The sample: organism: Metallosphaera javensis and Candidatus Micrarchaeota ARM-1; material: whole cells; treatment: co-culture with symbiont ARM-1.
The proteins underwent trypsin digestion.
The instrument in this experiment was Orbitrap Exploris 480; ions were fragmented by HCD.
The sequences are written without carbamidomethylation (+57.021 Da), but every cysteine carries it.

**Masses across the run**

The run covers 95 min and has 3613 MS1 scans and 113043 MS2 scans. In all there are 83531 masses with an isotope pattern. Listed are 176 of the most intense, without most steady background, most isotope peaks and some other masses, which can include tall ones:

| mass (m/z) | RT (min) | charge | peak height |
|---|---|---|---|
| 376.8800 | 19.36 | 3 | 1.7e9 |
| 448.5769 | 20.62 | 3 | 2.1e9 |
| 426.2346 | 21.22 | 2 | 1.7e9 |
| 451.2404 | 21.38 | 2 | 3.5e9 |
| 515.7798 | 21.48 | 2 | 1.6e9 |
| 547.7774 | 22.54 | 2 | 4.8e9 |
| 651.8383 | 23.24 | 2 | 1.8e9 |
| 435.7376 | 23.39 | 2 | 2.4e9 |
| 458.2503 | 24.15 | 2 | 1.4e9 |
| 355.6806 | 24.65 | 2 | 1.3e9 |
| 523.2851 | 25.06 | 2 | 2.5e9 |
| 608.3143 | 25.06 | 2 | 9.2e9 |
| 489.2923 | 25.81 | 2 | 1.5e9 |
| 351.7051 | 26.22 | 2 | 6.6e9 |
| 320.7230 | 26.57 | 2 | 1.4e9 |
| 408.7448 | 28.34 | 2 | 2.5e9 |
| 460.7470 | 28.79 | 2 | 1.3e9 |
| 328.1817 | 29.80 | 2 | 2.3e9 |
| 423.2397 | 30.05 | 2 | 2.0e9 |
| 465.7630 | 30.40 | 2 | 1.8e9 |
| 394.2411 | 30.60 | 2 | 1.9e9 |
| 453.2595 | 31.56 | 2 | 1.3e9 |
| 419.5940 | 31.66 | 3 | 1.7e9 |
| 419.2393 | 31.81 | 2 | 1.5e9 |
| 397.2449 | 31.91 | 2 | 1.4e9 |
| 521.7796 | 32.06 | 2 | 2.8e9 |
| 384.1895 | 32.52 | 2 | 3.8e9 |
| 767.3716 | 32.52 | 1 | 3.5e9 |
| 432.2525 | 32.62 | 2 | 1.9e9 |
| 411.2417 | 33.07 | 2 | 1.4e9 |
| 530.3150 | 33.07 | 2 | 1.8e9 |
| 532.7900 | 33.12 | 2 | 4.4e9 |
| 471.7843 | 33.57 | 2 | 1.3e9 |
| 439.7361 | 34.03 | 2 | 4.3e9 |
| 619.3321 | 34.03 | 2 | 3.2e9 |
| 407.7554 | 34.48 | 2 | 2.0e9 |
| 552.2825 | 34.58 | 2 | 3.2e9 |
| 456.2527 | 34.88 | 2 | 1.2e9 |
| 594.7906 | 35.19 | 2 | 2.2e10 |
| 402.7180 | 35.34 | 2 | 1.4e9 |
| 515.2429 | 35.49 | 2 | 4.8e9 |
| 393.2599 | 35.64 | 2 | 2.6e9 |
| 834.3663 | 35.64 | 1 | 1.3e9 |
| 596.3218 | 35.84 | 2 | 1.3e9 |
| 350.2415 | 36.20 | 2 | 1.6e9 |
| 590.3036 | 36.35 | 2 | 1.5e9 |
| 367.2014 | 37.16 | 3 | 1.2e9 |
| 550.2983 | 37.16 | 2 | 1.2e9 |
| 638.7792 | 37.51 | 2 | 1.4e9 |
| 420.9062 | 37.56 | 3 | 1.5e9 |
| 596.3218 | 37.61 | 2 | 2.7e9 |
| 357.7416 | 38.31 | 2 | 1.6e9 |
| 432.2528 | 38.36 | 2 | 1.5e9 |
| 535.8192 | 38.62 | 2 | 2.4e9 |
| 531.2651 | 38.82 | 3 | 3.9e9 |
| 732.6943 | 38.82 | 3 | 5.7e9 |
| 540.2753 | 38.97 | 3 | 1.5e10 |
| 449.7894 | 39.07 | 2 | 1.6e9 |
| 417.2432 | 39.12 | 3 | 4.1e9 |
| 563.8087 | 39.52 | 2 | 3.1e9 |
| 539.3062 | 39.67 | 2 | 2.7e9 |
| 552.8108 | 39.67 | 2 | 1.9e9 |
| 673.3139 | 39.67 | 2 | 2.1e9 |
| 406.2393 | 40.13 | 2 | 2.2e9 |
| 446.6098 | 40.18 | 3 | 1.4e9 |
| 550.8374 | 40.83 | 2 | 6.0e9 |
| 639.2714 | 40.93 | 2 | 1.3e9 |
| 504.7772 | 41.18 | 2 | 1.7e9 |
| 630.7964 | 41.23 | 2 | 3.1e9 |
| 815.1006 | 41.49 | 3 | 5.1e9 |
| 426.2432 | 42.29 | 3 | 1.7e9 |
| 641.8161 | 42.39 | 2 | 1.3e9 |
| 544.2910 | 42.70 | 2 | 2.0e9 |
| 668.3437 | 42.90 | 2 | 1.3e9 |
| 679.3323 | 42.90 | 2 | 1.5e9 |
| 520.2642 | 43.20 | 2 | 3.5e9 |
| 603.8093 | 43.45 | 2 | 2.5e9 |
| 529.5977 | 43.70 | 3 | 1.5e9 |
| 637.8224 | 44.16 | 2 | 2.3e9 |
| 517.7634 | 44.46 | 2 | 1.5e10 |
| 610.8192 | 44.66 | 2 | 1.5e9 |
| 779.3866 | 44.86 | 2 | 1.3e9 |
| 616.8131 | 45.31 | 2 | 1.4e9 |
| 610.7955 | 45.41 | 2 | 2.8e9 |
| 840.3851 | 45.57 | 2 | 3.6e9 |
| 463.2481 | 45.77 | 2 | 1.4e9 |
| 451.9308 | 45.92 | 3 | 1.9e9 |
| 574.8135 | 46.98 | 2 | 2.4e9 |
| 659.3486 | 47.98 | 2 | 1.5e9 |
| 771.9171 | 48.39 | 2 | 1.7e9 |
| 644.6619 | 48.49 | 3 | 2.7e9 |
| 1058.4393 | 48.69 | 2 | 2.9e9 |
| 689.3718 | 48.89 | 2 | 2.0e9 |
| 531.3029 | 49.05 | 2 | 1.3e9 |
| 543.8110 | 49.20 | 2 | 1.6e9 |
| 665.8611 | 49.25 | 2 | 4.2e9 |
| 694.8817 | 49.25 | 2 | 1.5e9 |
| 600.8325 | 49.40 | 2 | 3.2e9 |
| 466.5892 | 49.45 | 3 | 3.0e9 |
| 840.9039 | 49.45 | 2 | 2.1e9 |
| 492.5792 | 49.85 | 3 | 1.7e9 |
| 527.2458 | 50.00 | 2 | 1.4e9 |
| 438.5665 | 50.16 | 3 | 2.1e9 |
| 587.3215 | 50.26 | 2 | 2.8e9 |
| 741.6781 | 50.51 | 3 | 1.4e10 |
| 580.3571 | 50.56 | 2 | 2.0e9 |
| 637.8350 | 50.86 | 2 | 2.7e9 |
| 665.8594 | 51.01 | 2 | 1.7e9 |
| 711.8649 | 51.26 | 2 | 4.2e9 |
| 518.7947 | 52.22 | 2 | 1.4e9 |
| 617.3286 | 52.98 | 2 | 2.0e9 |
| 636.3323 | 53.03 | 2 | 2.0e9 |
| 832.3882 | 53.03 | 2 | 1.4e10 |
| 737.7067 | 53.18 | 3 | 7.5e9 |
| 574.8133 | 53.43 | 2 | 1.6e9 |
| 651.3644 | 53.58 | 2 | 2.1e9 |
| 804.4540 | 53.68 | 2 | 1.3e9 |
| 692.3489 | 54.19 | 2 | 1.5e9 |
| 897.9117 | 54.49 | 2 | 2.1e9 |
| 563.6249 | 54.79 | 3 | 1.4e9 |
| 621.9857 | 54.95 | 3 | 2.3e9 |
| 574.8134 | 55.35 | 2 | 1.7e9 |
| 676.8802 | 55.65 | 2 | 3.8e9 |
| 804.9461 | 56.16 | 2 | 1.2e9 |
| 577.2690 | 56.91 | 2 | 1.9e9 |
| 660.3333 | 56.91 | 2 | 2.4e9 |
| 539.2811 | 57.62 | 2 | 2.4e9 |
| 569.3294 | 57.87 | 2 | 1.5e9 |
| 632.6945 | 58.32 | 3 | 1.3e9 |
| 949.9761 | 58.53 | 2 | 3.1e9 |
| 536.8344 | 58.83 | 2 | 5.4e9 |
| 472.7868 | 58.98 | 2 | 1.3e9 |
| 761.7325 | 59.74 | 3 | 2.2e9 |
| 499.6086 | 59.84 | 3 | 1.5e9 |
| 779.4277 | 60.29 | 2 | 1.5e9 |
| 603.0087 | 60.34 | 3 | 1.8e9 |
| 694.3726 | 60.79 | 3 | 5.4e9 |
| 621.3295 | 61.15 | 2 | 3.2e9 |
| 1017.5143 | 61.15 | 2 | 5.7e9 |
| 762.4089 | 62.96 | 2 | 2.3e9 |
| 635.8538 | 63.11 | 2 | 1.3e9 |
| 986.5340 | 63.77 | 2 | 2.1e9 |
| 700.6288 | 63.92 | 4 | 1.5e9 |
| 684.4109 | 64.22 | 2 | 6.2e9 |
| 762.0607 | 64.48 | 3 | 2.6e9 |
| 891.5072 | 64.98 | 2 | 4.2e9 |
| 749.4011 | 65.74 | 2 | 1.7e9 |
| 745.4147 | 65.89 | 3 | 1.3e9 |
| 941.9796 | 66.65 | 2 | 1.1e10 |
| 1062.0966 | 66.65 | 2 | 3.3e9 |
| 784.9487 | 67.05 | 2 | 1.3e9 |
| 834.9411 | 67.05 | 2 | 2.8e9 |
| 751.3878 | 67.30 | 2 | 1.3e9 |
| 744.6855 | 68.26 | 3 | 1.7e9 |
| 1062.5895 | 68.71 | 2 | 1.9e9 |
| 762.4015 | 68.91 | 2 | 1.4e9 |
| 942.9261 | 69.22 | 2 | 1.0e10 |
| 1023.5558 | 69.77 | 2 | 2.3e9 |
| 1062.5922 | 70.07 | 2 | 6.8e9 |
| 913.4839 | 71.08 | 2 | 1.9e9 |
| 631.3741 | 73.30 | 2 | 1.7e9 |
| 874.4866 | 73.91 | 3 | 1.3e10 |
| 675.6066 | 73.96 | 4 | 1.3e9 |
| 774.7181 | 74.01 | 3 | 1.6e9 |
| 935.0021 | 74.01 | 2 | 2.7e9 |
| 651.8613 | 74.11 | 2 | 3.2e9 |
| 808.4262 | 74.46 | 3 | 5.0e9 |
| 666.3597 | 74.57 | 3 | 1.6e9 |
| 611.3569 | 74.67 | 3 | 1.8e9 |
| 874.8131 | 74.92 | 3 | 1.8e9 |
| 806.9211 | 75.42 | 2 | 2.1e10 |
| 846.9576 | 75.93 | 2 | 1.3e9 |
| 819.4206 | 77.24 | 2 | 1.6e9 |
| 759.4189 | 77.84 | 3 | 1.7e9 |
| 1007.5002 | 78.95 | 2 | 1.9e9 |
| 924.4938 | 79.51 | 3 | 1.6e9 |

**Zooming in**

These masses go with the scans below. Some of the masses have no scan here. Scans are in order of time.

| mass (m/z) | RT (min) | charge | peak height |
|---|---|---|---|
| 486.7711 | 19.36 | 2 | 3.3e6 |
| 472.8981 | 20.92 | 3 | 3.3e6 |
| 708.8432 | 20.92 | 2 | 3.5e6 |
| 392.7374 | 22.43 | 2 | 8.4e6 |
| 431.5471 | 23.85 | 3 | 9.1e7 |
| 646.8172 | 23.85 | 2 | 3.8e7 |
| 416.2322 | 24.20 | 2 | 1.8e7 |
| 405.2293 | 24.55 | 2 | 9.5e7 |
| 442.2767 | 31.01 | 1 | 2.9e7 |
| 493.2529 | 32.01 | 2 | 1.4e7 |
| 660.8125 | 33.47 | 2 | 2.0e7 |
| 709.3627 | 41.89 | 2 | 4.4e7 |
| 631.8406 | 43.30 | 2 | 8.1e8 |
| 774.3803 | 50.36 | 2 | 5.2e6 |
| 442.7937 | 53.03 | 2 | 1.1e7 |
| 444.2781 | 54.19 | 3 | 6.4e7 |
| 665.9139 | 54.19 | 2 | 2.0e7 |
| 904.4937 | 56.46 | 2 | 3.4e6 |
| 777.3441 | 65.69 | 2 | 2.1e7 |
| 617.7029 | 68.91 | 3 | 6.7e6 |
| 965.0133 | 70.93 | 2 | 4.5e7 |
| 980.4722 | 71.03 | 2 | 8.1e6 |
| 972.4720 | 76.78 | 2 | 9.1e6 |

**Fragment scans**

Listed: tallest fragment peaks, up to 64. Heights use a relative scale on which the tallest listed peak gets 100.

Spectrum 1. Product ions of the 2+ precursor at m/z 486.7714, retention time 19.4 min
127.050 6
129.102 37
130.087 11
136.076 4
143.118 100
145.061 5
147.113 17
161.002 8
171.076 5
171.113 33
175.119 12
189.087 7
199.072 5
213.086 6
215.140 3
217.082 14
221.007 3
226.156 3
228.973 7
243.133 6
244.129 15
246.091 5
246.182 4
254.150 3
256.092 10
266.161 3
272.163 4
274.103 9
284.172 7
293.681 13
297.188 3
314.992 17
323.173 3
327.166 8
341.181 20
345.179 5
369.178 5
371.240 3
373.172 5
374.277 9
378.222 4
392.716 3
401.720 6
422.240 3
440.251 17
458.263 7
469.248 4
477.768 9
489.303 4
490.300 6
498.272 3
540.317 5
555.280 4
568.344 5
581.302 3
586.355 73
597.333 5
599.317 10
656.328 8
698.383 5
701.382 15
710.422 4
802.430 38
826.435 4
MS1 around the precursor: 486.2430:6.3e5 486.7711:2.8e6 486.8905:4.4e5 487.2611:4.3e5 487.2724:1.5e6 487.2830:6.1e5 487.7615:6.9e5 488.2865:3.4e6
Assignments: 147.11 y1 +K, 246.18 y2 +V, 374.28 y3 +K, 489.30 y4 +D, 586.36 y5 +P, 293.68 y5^2, 701.38 y6 +D, 802.43 y7 +T, 401.72 y7^2, 458.26 y8^2 +L, 171.11 b2 +GL, 272.16 b3 +T, 826.44 b8, 129.10 y1-18, 130.09 y1-17, 568.34 y5-18, 392.72 y7-18^2, 254.15 b3-18, 369.18 b4-18, 143.12 a2, 477.77 parent-18^2, 189.09 internal-TD-28, 199.07 internal-TD-18, 213.09 internal-DP, 215.14 internal-LT, 217.08 internal-TD, 244.13 internal-DK, 341.18 internal-PDK, 440.25 internal-PDKV
Ranking:
1. GLTDPDKVK (near certain)

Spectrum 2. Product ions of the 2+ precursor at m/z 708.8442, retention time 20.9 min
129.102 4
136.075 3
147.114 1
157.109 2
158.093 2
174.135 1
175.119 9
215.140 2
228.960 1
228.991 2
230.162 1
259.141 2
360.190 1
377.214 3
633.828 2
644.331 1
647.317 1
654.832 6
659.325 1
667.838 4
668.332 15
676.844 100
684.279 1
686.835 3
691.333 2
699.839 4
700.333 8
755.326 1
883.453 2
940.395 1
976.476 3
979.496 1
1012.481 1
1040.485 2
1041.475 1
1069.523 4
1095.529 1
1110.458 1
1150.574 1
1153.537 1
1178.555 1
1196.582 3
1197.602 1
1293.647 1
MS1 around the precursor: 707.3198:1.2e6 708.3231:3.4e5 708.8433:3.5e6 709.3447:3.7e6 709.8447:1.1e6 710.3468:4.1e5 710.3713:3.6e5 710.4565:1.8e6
Assignments: 175.12 y1 +R, 377.21 y3 +TT, 883.45 y7, 647.32 b5, 157.11 y1-18, 158.09 y1-17, 259.14 y2-17, 360.19 y3-17, 1095.53 y9-64, 1196.58 y10-64, 976.48 b8-64, 230.16 a2, 676.84 parent-64^2, 699.84 parent-18^2, 700.33 parent-17^2, 136.08 imm Y
Ranking:
1. RTM(ox)ELYTETTR (near certain)

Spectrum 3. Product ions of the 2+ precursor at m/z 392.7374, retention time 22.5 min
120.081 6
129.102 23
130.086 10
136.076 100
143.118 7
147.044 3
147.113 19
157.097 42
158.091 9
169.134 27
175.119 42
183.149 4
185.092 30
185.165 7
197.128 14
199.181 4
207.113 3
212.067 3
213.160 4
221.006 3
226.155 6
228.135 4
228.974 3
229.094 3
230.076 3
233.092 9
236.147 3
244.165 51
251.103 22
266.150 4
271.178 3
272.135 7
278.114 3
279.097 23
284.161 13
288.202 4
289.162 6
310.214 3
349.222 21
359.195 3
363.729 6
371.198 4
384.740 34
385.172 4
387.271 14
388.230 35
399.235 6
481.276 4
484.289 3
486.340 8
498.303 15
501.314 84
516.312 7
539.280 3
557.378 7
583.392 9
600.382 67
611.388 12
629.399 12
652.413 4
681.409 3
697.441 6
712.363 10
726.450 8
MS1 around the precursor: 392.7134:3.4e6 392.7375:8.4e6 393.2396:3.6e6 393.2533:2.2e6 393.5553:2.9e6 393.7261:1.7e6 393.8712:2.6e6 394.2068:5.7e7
Assignments: 175.12 y1 +R, 289.16 y2 +N, 388.23 y3 +V, 501.31 y4 +L, 600.38 y5 +V, 697.44 y6 +P, 349.22 y6^2, 185.09 b2 +SP, 284.16 b3 +V, 158.09 y1-17, 272.14 y2-17, 484.29 y4-17, 266.15 b3-18, 157.10 a2, 169.13 internal-PV-28, 185.17 internal-VL-28, 197.13 internal-PV, 213.16 internal-VL, 310.21 internal-PVL
Ranking:
1. SPVLVNR (very likely)

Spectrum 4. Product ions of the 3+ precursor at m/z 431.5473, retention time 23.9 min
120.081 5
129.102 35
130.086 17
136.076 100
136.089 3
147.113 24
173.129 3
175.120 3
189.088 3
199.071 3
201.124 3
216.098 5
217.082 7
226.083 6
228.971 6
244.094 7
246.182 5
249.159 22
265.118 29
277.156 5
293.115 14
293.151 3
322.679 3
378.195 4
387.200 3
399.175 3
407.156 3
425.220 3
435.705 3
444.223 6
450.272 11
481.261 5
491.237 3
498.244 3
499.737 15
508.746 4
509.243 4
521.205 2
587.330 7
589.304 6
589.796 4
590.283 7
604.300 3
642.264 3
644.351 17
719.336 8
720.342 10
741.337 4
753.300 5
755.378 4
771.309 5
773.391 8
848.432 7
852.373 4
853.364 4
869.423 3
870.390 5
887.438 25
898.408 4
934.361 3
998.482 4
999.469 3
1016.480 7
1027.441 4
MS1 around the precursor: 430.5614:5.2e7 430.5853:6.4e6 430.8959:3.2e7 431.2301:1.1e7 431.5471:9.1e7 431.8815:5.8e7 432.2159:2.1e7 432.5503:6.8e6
Assignments: 147.11 y1 +K, 246.18 y2 +V, 450.27 y4 +GF, 587.33 y5 +H, 644.35 y6 +G, 322.68 y6^2, 773.39 y7 +E, 387.20 y7^2, 887.44 y8 +N, 444.22 y8^2, 1016.48 y9 +E, 508.75 y9^2, 590.28 y10^2 +Y, 277.16 b2 +IY, 129.10 y1-18, 130.09 y1-17, 755.38 y7-18, 869.42 y8-18, 435.71 y8-17^2, 499.74 y9-18^2, 249.16 a2, 216.10 internal-EN-28, 226.08 internal-EN-18, 244.09 internal-EN, 265.12 internal-YE-28, 293.12 internal-YE, 399.18 internal-GHGF, 407.16 internal-YEN, 120.08 imm F, 136.08 imm Y, 509.24 y9^2 13C
Ranking:
1. IYENEGHGFVK (near certain)

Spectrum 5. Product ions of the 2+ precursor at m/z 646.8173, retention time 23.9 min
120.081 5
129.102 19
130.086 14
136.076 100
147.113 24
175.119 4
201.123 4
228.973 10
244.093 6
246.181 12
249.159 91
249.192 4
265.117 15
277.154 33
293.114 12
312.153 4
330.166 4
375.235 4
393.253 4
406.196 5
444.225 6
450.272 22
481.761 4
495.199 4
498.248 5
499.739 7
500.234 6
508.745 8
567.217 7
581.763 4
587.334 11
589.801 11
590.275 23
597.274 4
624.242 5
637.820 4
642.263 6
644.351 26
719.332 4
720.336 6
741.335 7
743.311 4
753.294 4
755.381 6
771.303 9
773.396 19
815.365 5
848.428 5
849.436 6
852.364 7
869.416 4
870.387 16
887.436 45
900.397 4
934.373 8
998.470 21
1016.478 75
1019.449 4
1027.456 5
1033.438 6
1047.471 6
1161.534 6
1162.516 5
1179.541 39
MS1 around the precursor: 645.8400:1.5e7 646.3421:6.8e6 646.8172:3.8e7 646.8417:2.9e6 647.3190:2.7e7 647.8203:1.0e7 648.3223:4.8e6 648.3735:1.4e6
The same neutral mass as scan 4, at another charge and at about the same time. The peaks in common include that scan's y5, y6, y7, y8, y8^2, y9, y9^2 and y10^2.
Assignments: 147.11 y1 +K, 246.18 y2 +V, 393.25 y3 +F, 450.27 y4 +G, 587.33 y5 +H, 644.35 y6 +G, 773.40 y7 +E, 887.44 y8 +N, 444.23 y8^2, 1016.48 y9 +E, 508.75 y9^2, 1179.54 y10 +Y, 590.28 y10^2, 277.15 b2 +IY, 406.20 b3 +E, 900.40 b8, 1047.47 b9 +F, 129.10 y1-18, 130.09 y1-17, 755.38 y7-18, 869.42 y8-18, 998.47 y9-18, 499.74 y9-18^2, 500.23 y9-17^2, 1161.53 y10-18, 1162.52 y10-17, 581.76 y10-17^2, 249.16 a2, 637.82 parent-18^2, 244.09 internal-EN, 265.12 internal-YE-28, 293.11 internal-YE, 120.08 imm F, 136.08 imm Y
Ranking:
1. IYENEGHGFVK (near certain)

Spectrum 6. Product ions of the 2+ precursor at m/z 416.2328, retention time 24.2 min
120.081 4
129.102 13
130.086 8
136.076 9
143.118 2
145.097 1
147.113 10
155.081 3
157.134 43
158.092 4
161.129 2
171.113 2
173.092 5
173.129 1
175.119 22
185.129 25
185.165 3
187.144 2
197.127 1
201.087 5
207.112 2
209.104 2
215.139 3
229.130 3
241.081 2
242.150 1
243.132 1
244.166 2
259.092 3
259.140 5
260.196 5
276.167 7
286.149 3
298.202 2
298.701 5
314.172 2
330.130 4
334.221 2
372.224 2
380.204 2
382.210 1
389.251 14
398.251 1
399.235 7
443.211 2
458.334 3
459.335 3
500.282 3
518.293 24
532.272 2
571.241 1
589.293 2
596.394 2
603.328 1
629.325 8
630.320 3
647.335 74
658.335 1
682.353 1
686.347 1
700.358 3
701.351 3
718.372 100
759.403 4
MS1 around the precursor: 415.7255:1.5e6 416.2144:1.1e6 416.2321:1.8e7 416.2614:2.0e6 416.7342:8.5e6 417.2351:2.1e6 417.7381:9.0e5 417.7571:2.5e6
Assignments: 175.12 y1 +R, 276.17 y2 +T, 389.25 y3 +L, 518.29 y4 +E, 647.34 y5 +E, 718.37 y6 +A, 185.13 b2 +IA, 314.17 b3 +E, 443.21 b4 +E, 158.09 y1-17, 259.14 y2-17, 372.22 y3-17, 500.28 y4-18, 629.33 y5-18, 700.36 y6-18, 701.35 y6-17, 157.13 a2, 173.09 internal-AE-28, 187.14 internal-LT-28, 197.13 internal-LT-18, 201.09 internal-AE, 215.14 internal-LT, 241.08 internal-EE-18, 243.13 internal-EL, 259.09 internal-EE, 330.13 internal-AEE
Ranking:
1. IAEELTR (very likely)

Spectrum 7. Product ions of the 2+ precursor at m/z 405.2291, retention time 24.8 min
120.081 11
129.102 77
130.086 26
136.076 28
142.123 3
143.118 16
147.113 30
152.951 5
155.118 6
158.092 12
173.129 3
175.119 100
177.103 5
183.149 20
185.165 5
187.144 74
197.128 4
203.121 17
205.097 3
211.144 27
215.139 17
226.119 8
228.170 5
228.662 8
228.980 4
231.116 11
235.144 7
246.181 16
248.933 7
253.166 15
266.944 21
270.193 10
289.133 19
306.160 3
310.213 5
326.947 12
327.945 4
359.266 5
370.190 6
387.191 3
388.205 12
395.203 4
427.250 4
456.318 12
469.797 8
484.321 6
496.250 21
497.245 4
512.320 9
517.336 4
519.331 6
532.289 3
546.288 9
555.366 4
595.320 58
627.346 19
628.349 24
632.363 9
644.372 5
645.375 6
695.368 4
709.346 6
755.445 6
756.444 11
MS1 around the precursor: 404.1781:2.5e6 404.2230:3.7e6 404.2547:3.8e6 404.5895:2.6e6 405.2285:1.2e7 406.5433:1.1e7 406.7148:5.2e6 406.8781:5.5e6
Assignments: 175.12 y1 +R, 395.20 y3 +GY, 496.25 y4 +T, 595.32 y5 +V, 215.14 b2 +TI, 158.09 y1-17, 197.13 b2-18, 187.14 a2, 136.08 imm Y
Ranking:
1. TIVTGYR (toss-up)

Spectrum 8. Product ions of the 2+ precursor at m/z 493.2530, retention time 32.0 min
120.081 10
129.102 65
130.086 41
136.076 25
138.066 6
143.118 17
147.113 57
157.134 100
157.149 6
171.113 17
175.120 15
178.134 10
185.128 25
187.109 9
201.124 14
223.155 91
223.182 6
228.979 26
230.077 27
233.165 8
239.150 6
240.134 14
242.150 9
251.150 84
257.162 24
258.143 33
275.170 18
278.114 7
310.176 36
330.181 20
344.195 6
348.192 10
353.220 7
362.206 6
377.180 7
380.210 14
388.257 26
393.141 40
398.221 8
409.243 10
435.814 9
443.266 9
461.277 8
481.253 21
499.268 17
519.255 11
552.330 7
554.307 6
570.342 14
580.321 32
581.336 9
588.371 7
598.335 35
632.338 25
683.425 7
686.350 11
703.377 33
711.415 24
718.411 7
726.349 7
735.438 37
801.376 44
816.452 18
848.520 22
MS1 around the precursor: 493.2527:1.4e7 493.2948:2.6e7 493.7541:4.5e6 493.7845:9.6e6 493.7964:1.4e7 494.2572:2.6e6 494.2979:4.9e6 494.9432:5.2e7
Assignments: 147.11 y1 +K, 310.18 y2 +Y, 409.24 y3 +V, 686.35 y5 +NY, 801.38 y6 +D, 185.13 b2 +AL, 129.10 y1-18, 130.09 y1-17, 157.13 a2, 377.18 internal-NYV, 393.14 internal-DNY, 136.08 imm Y
Ranking:
1. ALDNYVYK (likely)

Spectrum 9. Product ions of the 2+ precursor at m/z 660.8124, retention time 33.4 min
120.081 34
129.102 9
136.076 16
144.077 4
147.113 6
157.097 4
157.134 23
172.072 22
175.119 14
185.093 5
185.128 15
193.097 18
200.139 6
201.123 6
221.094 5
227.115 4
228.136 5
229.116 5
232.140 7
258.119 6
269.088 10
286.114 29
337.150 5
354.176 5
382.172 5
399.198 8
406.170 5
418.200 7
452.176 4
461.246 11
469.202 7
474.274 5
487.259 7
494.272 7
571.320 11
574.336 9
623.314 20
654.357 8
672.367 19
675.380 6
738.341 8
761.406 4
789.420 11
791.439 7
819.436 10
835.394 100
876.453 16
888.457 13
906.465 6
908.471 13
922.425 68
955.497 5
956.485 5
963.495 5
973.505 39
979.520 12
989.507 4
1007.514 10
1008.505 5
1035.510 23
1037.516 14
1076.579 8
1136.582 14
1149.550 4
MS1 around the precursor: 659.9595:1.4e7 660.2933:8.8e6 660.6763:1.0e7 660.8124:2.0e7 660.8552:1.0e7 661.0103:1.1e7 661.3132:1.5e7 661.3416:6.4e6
Assignments: 175.12 y1 +R, 232.14 y2 +G, 494.27 y4 +YV, 623.31 y5 +E, 738.34 y6 +D, 835.39 y7 +P, 418.20 y7^2, 922.43 y8 +S, 1035.51 y9 +L, 1149.55 y10 +N, 172.07 b2 +NG, 286.11 b3 +N, 399.20 b4 +L, 269.09 b3-17, 382.17 b4-17, 469.20 b5-17, 144.08 a2, 258.12 a3, 129.10 internal-VG-28, 157.10 internal-VG, 185.09 internal-SP, 200.14 internal-NL-28, 201.12 internal-LS, 228.14 internal-NL, 136.08 imm Y
Ranking:
1. NGNLSPDEYVGR (near certain)
Looks chimeric with: RVISESFSTPSNTLSQAR/3 at m/z 660.68, with 461.25 y4, 672.37 b6, 675.38 y6, 789.42 y7, 819.44 b7, 876.45 y8, 906.47 b8, 973.51 y9, 1007.51 b9

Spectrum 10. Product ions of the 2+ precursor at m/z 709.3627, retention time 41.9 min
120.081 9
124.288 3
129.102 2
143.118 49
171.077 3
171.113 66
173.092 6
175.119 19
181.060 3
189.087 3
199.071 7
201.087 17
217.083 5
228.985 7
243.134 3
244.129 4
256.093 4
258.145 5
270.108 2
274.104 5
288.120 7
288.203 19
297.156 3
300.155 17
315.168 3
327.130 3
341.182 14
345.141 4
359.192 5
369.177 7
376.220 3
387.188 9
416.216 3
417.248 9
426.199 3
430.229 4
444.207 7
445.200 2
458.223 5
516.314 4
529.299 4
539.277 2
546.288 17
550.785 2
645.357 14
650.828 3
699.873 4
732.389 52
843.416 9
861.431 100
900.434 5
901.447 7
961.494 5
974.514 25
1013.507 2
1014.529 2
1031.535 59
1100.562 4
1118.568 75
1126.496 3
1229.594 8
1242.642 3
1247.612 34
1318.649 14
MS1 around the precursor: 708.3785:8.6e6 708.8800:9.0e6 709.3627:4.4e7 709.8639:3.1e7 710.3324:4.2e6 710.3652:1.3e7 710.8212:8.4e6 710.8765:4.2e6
Assignments: 175.12 y1 +R, 288.20 y2 +I, 645.36 y5 +AE(me)E(me), 732.39 y6 +S, 861.43 y7 +E, 974.51 y8 +I, 1031.54 y9 +G, 1118.57 y10 +S, 1247.61 y11 +E, 1318.65 y12 +A, 171.11 b2 +VA, 300.16 b3 +E, 387.19 b4 +S, 444.21 b5 +G, 843.42 y7-18, 1100.56 y10-18, 550.79 y10-18^2, 1229.59 y11-18, 650.83 y12-18^2, 369.18 b4-18, 426.20 b5-18, 539.28 b6-18, 143.12 a2, 359.19 a4, 416.22 a5, 173.09 internal-AE-28, 189.09 internal-ES-28, 199.07 internal-ES-18, 201.09 internal-AE, 217.08 internal-ES, 243.13 internal-IE, 256.09 internal-ESG-18, 258.15 internal-SGI, 270.11 internal-AES-18, 274.10 internal-ESG, 288.12 internal-AES, 345.14 internal-AESG
Ranking:
1. VAESGIESAE(me)E(me)IR (very likely)

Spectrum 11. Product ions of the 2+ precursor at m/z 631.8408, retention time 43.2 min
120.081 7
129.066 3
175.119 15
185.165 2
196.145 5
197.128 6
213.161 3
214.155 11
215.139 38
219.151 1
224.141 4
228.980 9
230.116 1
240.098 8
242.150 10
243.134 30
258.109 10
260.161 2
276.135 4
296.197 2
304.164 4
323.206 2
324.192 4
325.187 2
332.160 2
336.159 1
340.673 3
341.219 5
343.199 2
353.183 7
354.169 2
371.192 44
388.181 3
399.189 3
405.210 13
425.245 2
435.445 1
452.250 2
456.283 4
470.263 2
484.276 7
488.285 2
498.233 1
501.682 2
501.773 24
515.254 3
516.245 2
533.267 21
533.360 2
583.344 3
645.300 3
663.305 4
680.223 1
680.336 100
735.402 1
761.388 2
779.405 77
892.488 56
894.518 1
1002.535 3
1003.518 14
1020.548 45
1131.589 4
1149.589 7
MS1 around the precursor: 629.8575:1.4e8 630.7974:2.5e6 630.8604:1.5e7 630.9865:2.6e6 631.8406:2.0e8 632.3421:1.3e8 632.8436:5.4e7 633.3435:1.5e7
Assignments: 175.12 y1 +R, 304.16 y2 +E, 405.21 y3 +T, 533.27 y4 +Q, 680.34 y5 +F, 340.67 y5^2, 779.41 y6 +V, 892.49 y7 +L, 1020.55 y8 +Q, 1149.59 y9 +E, 243.13 b2 +LE, 371.19 b3 +Q, 484.28 b4 +L, 583.34 b5 +V, 388.18 y3-17, 515.25 y4-18, 516.25 y4-17, 663.31 y5-17, 332.16 y5-17^2, 761.39 y6-18, 1002.54 y8-18, 1003.52 y8-17, 501.77 y8-18^2, 1131.59 y9-18, 353.18 b3-18, 354.17 b3-17, 215.14 a2, 343.20 a3, 456.28 a4, 185.17 internal-LV-28, 213.16 internal-LV, 214.16 internal-QL-28, 240.10 internal-EQ-18, 242.15 internal-QL, 258.11 internal-EQ, 276.14 internal-FQ, 341.22 internal-QLV, 470.26 internal-EQLV, 488.29 internal-QLVF, 120.08 imm F
Ranking:
1. LEQLVFQTER (near certain)

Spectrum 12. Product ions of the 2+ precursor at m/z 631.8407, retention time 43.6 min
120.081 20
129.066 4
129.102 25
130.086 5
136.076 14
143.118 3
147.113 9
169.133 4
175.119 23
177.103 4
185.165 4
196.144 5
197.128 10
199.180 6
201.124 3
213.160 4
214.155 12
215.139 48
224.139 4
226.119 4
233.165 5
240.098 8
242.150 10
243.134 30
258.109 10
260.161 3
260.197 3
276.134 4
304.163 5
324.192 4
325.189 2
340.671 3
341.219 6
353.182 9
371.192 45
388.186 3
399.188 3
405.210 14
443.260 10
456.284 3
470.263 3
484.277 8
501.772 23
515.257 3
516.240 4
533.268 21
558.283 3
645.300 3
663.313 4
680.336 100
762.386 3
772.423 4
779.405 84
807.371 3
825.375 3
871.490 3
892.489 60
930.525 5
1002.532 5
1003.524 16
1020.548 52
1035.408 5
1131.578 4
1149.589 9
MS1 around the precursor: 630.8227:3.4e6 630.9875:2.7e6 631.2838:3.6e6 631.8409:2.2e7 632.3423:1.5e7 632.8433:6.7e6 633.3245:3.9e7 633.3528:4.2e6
Same precursor as scan 11 and at about the same time. The peaks in common include that scan's y3, y4, y5, y5^2, y6, y7, y8 and y9.
Assignments: 175.12 y1 +R, 304.16 y2 +E, 405.21 y3 +T, 533.27 y4 +Q, 680.34 y5 +F, 340.67 y5^2, 779.41 y6 +V, 892.49 y7 +L, 1020.55 y8 +Q, 1149.59 y9 +E, 243.13 b2 +LE, 371.19 b3 +Q, 484.28 b4 +L, 388.19 y3-17, 515.26 y4-18, 516.24 y4-17, 663.31 y5-17, 1002.53 y8-18, 1003.52 y8-17, 501.77 y8-18^2, 1131.58 y9-18, 353.18 b3-18, 215.14 a2, 456.28 a4, 185.17 internal-LV-28, 213.16 internal-LV, 214.16 internal-QL-28, 240.10 internal-EQ-18, 242.15 internal-QL, 258.11 internal-EQ, 276.13 internal-FQ, 341.22 internal-QLV, 470.26 internal-EQLV, 120.08 imm F
Ranking:
1. LEQLVFQTER (near certain)

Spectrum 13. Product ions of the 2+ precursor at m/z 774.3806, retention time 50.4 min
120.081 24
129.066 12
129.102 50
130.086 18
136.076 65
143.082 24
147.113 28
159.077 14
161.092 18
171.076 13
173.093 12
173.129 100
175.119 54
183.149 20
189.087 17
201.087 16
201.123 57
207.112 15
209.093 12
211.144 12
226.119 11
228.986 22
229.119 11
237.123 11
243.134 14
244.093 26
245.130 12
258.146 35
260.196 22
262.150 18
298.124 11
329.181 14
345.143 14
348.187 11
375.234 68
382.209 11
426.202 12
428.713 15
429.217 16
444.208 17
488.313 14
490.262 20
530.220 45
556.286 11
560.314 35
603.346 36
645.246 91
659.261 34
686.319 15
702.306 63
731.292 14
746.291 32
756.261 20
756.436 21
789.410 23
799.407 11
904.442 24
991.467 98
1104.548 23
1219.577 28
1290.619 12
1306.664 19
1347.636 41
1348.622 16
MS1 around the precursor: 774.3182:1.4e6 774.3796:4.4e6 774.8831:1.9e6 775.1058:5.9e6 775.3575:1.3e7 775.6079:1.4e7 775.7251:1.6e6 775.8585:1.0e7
Assignments: 175.12 y1 +R, 375.23 y3 +SI, 490.26 y4 +N(deam), 603.35 y5 +I, 789.41 y7 +AD, 904.44 y8 +D, 991.47 y9 +S, 1104.55 y10 +I, 1219.58 y11 +D, 1290.62 y12 +A, 1347.64 y13 +G, 201.12 b2 +SI, 258.15 b3 +G, 329.18 b4 +A, 444.21 b5 +D, 426.20 b5-18, 173.13 a2, 244.09 internal-GAD
Ranking:
1. SIGADISDADIN(deam)SIR (near certain)

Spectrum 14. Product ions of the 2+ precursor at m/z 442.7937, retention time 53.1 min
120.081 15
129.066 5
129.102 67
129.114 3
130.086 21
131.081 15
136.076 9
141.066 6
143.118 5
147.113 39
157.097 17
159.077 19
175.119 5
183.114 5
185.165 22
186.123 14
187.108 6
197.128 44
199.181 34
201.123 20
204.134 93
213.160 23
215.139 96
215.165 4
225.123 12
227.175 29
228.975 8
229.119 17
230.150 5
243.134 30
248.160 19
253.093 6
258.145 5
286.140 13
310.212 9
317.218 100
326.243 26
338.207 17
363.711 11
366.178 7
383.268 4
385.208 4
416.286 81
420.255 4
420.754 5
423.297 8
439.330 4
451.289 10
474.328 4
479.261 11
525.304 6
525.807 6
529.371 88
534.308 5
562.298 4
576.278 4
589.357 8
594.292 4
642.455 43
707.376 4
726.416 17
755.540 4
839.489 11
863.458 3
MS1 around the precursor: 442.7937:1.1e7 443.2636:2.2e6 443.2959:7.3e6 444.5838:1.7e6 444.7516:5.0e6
Assignments: 147.11 y1 +K, 204.13 y2 +G, 317.22 y3 +L, 416.29 y4 +V, 529.37 y5 +I, 642.46 y6 +I, 755.54 y7 +L, 243.13 b2 +EL, 129.10 y1-18, 130.09 y1-17, 186.12 y2-18, 187.11 y2-17, 225.12 b2-18, 338.21 b3-18, 451.29 b4-18, 215.14 a2, 185.17 internal-IV-28, 199.18 internal-LI-28, 213.16 internal-IV, 227.18 internal-LI, 326.24 internal-IIV, 383.27 internal-IVLG, 439.33 internal-LIIV
Ranking:
1. ELIIVLGK (near certain)

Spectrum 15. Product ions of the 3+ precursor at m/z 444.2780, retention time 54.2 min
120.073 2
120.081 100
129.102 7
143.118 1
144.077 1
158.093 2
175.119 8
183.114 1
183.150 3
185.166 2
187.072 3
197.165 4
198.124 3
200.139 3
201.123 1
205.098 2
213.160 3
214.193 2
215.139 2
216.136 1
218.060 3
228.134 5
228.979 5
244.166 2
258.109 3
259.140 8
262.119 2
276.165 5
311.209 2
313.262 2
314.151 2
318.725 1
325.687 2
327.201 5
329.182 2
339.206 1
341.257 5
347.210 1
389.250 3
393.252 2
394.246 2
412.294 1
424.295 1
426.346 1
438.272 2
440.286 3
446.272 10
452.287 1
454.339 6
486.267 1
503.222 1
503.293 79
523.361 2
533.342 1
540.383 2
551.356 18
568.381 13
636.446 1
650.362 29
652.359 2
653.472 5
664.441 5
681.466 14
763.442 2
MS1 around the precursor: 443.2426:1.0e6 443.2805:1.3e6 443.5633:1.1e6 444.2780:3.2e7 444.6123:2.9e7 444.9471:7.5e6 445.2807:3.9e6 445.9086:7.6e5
Assignments: 175.12 y1 +R, 276.17 y2 +T, 389.25 y3 +I, 446.27 y4 +G, 503.29 y5 +G, 650.36 y6 +F, 325.69 y6^2, 763.44 y7 +I, 341.26 b3 +KIV, 454.34 b4 +I, 568.38 b5 +N, 681.47 b6 +I, 158.09 y1-17, 259.14 y2-17, 486.27 y5-17, 551.36 b5-17, 664.44 b6-17, 214.19 a2, 313.26 a3, 426.35 a4, 540.38 a5, 653.47 a6, 438.27 parent-18^3, 185.17 internal-IV-28, 200.14 internal-IN-28, 205.10 internal-FG, 213.16 internal-IV, 215.14 internal-IT, 228.13 internal-IN, 262.12 internal-FGG, 327.20 internal-VIN, 329.18 internal-GGIT, 440.29 internal-IVIN, 120.08 imm F
Ranking:
1. KIVINIFGGITR (near certain)

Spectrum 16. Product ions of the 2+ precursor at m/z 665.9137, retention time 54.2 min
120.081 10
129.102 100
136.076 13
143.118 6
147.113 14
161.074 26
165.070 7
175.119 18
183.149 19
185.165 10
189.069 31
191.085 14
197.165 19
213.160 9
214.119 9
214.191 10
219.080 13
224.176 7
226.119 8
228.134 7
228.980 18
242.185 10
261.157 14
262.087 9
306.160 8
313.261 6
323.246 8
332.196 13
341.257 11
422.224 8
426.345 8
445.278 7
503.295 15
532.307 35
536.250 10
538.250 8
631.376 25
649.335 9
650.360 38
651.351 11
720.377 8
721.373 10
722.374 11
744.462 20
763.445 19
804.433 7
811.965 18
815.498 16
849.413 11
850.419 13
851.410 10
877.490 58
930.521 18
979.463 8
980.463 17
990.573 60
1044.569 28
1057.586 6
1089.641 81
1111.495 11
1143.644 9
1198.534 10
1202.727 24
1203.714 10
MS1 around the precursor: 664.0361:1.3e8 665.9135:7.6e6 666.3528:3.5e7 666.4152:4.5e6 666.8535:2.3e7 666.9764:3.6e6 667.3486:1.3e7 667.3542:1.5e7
The same neutral mass as scan 15, in a different charge state and at about the same time. The peaks in common include scan 15's b3, y1, y5, y6 and y7.
Assignments: 175.12 y1 +R, 503.30 y5, 650.36 y6 +F, 763.45 y7 +I, 877.49 y8 +N, 990.57 y9 +I, 1089.64 y10 +V, 1202.73 y11 +I, 242.19 b2 +KI, 341.26 b3 +V, 224.18 b2-18, 323.25 b3-18, 214.19 a2, 313.26 a3, 228.13 internal-GGI, 120.08 imm F
Ranking:
1. KIVINIFGGITR (near certain)

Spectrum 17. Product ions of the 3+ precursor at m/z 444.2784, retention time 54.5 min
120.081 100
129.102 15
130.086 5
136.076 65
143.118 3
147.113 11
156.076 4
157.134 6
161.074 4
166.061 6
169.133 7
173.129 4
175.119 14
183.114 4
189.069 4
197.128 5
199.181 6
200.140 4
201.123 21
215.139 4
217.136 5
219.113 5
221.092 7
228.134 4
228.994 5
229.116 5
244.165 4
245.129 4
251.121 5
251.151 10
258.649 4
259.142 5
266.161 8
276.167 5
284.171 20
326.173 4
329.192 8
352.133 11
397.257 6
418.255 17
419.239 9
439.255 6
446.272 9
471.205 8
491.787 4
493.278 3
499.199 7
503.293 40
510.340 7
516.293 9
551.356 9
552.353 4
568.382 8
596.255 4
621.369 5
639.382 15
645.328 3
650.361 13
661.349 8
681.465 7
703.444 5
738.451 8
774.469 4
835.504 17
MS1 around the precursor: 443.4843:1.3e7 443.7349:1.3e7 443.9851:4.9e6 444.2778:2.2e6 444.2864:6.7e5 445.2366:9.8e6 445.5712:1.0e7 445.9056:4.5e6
The same neutral mass as scan 16, in a different charge state and at about the same time. The peaks in common include scan 16's y1, y5 and y6.
Assignments: 175.12 y1 +R, 276.17 y2 +T, 446.27 y4 +GI, 503.29 y5 +G, 650.36 y6 +F, 568.38 b5, 681.47 b6 +I, 259.14 y2-17, 551.36 b5-17, 228.13 internal-GGI, 120.08 imm F
Ranking:
1. KIVINIFGGITR (near certain)

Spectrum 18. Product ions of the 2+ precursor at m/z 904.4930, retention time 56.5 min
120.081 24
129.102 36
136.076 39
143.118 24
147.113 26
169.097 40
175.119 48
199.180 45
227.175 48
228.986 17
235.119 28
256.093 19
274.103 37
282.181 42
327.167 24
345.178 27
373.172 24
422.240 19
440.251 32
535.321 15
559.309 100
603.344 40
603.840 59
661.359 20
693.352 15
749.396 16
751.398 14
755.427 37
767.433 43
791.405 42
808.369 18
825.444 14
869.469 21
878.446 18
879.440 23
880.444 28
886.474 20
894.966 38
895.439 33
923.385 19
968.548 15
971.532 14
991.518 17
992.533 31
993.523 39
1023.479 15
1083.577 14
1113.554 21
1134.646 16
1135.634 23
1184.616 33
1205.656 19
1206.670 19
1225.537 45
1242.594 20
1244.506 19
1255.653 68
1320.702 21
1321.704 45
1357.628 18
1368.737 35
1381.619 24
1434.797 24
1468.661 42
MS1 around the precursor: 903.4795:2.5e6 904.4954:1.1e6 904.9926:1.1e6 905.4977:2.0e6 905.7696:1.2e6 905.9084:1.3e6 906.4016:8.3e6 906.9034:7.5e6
Assignments: 147.11 y1 +K, 559.31 y5, 755.43 y7 +PV, 869.47 y8 +N, 968.55 y9 +V, 1083.58 y10 +D, 1184.62 y11 +T, 1255.65 y12 +A, 1368.74 y13 +I, 327.17 b4, 440.25 b5 +L, 129.10 y1-18, 422.24 b5-18, 535.32 b6-18, 282.18 internal-PAL
Ranking:
1. GTPALIATDVNPVPDTVK (near certain)

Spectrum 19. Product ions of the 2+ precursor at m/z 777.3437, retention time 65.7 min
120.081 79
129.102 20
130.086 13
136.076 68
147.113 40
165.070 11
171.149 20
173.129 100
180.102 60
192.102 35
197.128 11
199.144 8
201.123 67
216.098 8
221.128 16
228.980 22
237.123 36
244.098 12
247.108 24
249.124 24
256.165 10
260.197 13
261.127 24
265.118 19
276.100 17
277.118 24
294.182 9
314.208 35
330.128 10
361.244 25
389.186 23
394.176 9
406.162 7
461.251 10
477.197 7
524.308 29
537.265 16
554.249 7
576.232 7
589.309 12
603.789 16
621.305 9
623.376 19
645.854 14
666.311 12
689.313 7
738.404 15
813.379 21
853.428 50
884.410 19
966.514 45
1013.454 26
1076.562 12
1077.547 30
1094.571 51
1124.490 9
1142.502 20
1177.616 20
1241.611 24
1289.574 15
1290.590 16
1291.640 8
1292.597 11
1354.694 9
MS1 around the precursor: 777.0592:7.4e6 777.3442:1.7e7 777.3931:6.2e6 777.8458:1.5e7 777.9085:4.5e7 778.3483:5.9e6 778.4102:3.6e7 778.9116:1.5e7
Assignments: 147.11 y1 +K, 294.18 y2 +F, 537.27 y4 +NE, 666.31 y5 +E, 813.38 y6 +F, 884.41 y7 +A, 1013.45 y8 +E, 1142.50 y9 +E, 1289.57 y10 +F, 265.12 b2 +YT, 129.10 y1-18, 130.09 y1-17, 1124.49 y9-18, 247.11 b2-18, 394.18 b3-18, 237.12 a2, 330.13 internal-EEA, 406.16 internal-FEE, 477.20 internal-FEEA, 120.08 imm F, 136.08 imm Y
Ranking:
1. YTFEEAFENEFK (near certain)

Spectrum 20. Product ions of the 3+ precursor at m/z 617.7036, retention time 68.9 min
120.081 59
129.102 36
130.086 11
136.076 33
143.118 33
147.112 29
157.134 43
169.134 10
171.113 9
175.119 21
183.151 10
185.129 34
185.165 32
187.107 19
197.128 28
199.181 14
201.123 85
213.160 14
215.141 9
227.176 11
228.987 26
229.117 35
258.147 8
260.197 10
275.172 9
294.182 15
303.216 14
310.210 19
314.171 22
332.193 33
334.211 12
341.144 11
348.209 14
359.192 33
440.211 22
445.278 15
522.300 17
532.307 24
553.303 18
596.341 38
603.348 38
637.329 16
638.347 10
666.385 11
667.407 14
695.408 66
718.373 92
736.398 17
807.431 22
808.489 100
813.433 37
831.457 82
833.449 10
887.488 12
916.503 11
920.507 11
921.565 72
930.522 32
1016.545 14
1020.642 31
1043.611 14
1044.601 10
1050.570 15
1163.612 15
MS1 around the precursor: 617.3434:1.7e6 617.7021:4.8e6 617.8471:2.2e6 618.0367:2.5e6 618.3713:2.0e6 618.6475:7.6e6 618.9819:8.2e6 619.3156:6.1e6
Assignments: 147.11 y1 +K, 275.17 y2 +Q, 332.19 y3 +G, 445.28 y4 +L, 532.31 y5 +S, 603.35 y6 +A, 718.37 y7 +D, 831.46 y8 +I, 930.52 y9 +V, 1043.61 y10 +L, 522.30 y10^2, 596.34 b5, 695.41 b6 +V, 348.21 b6^2, 808.49 b7 +I, 921.57 b8 +L, 1020.64 b9 +V, 129.10 y1-18, 130.09 y1-17, 258.15 y2-17, 143.12 internal-LG-28, 171.11 internal-LG, 185.17 internal-VI-28, 199.18 internal-IL-28, 201.12 internal-SL, 213.16 internal-VI, 227.18 internal-IL, 229.12 internal-EV, 341.14 internal-PNE, 440.21 internal-PNEV, 666.39 internal-PNEVIL
Ranking:
1. IK(me)PNEVILVIDASLGQK (likely)
2. IKPNE(me)VILVIDASLGQK (long shot)

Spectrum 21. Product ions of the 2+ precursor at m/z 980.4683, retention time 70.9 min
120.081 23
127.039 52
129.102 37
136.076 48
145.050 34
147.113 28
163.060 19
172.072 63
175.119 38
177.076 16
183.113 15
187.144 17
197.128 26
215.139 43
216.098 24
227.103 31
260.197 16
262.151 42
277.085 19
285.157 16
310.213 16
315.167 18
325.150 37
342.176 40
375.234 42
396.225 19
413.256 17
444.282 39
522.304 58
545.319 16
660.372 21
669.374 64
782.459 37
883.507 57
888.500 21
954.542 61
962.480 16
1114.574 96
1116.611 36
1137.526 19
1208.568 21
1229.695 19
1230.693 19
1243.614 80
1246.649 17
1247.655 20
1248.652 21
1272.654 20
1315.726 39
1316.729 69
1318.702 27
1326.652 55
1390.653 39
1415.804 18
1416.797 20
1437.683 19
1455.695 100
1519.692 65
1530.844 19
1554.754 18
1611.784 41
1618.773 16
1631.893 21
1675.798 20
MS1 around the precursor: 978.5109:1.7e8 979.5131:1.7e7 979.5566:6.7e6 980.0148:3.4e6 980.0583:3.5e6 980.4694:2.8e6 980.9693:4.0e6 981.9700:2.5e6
Assignments: 175.12 y1 +R, 262.15 y2 +S, 375.23 y3 +L, 522.30 y4 +F, 669.37 y5 +F, 782.46 y6 +L, 883.51 y7 +T, 954.54 y8 +A, 1114.57 y9 +C, 1243.61 y10 +E, 1390.65 y11 +M(ox), 1519.69 y12 +E, 1618.77 y13 +V, 1675.80 y14 +G, 172.07 b2 +GN, 285.16 b3 +I, 342.18 b4 +G, 1326.65 y11-64, 1455.70 y12-64, 1611.78 y14-64, 325.15 b4-17, 187.14 internal-TL-28, 197.13 internal-TL-18, 215.14 internal-TL, 277.09 internal-EM(ox), 120.08 imm F
Ranking:
1. GNIGVEM(ox)ECATLFFLSR (near certain)

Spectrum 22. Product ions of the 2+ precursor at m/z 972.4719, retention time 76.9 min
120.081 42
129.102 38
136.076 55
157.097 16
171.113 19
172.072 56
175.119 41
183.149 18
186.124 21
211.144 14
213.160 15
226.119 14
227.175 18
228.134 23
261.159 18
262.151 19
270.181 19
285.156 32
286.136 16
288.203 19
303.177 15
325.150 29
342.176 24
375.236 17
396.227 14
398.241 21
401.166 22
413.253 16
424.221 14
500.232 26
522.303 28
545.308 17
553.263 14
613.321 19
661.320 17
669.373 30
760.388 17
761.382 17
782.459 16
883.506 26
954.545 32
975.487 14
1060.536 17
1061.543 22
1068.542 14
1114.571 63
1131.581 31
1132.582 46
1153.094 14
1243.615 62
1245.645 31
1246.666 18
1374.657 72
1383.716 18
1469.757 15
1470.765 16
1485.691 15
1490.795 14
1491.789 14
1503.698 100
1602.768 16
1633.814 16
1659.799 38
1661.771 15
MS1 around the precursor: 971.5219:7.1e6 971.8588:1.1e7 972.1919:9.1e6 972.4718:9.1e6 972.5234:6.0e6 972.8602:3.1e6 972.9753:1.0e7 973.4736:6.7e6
Compared with scan 21, the neutral mass is about 15.99 Da lighter. The peaks in common include scan 21's y3, y4, y5, y6, y7, y8, y9 and y10. Moved by the same mass: that scan's y11 to 1374.66, y12 to 1503.70, y13 to 1602.77, y14 to 1659.80.
Assignments: 175.12 y1 +R, 262.15 y2 +S, 375.24 y3 +L, 522.30 y4 +F, 669.37 y5 +F, 782.46 y6 +L, 883.51 y7 +T, 954.55 y8 +A, 1114.57 y9 +C, 1243.62 y10 +E, 1374.66 y11 +M, 1503.70 y12 +E, 1602.77 y13 +V, 1659.80 y14 +G, 172.07 b2 +GN, 285.16 b3 +I, 342.18 b4 +G, 1485.69 y12-18, 325.15 b4-17, 424.22 b5-17, 553.26 b6-17, 129.10 internal-GV-28, 157.10 internal-GV, 171.11 internal-IG, 228.13 internal-NI, 261.16 internal-LF, 270.18 internal-IGV, 120.08 imm F
Ranking:
1. GNIGVEMECATLFFLSR (near certain)

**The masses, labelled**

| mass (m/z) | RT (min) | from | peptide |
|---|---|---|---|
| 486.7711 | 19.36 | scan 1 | GLTDPDKVK |
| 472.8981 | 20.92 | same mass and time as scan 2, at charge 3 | RTM(ox)ELYTETTR |
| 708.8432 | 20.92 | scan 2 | RTM(ox)ELYTETTR |
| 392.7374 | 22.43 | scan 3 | SPVLVNR |
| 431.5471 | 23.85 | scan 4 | IYENEGHGFVK |
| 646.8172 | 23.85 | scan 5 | IYENEGHGFVK |
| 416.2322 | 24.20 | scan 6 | IAEELTR |
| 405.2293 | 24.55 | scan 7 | TIVTGYR (uncertain) |
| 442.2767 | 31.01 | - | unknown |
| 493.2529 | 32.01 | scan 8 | ALDNYVYK (uncertain) |
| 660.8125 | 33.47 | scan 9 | NGNLSPDEYVGR |
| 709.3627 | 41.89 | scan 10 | VAESGIESAE(me)E(me)IR |
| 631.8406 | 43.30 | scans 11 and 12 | LEQLVFQTER |
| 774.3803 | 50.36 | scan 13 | SIGADISDADIN(deam)SIR |
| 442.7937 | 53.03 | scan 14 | ELIIVLGK |
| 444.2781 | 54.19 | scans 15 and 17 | KIVINIFGGITR |
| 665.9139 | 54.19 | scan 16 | KIVINIFGGITR |
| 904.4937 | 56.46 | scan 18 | GTPALIATDVNPVPDTVK |
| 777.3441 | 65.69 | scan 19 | YTFEEAFENEFK |
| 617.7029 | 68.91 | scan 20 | IK(me)PNEVILVIDASLGQK (site uncertain) |
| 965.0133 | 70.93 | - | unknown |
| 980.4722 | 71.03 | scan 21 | GNIGVEM(ox)ECATLFFLSR |
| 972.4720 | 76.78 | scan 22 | GNIGVEMECATLFFLSR |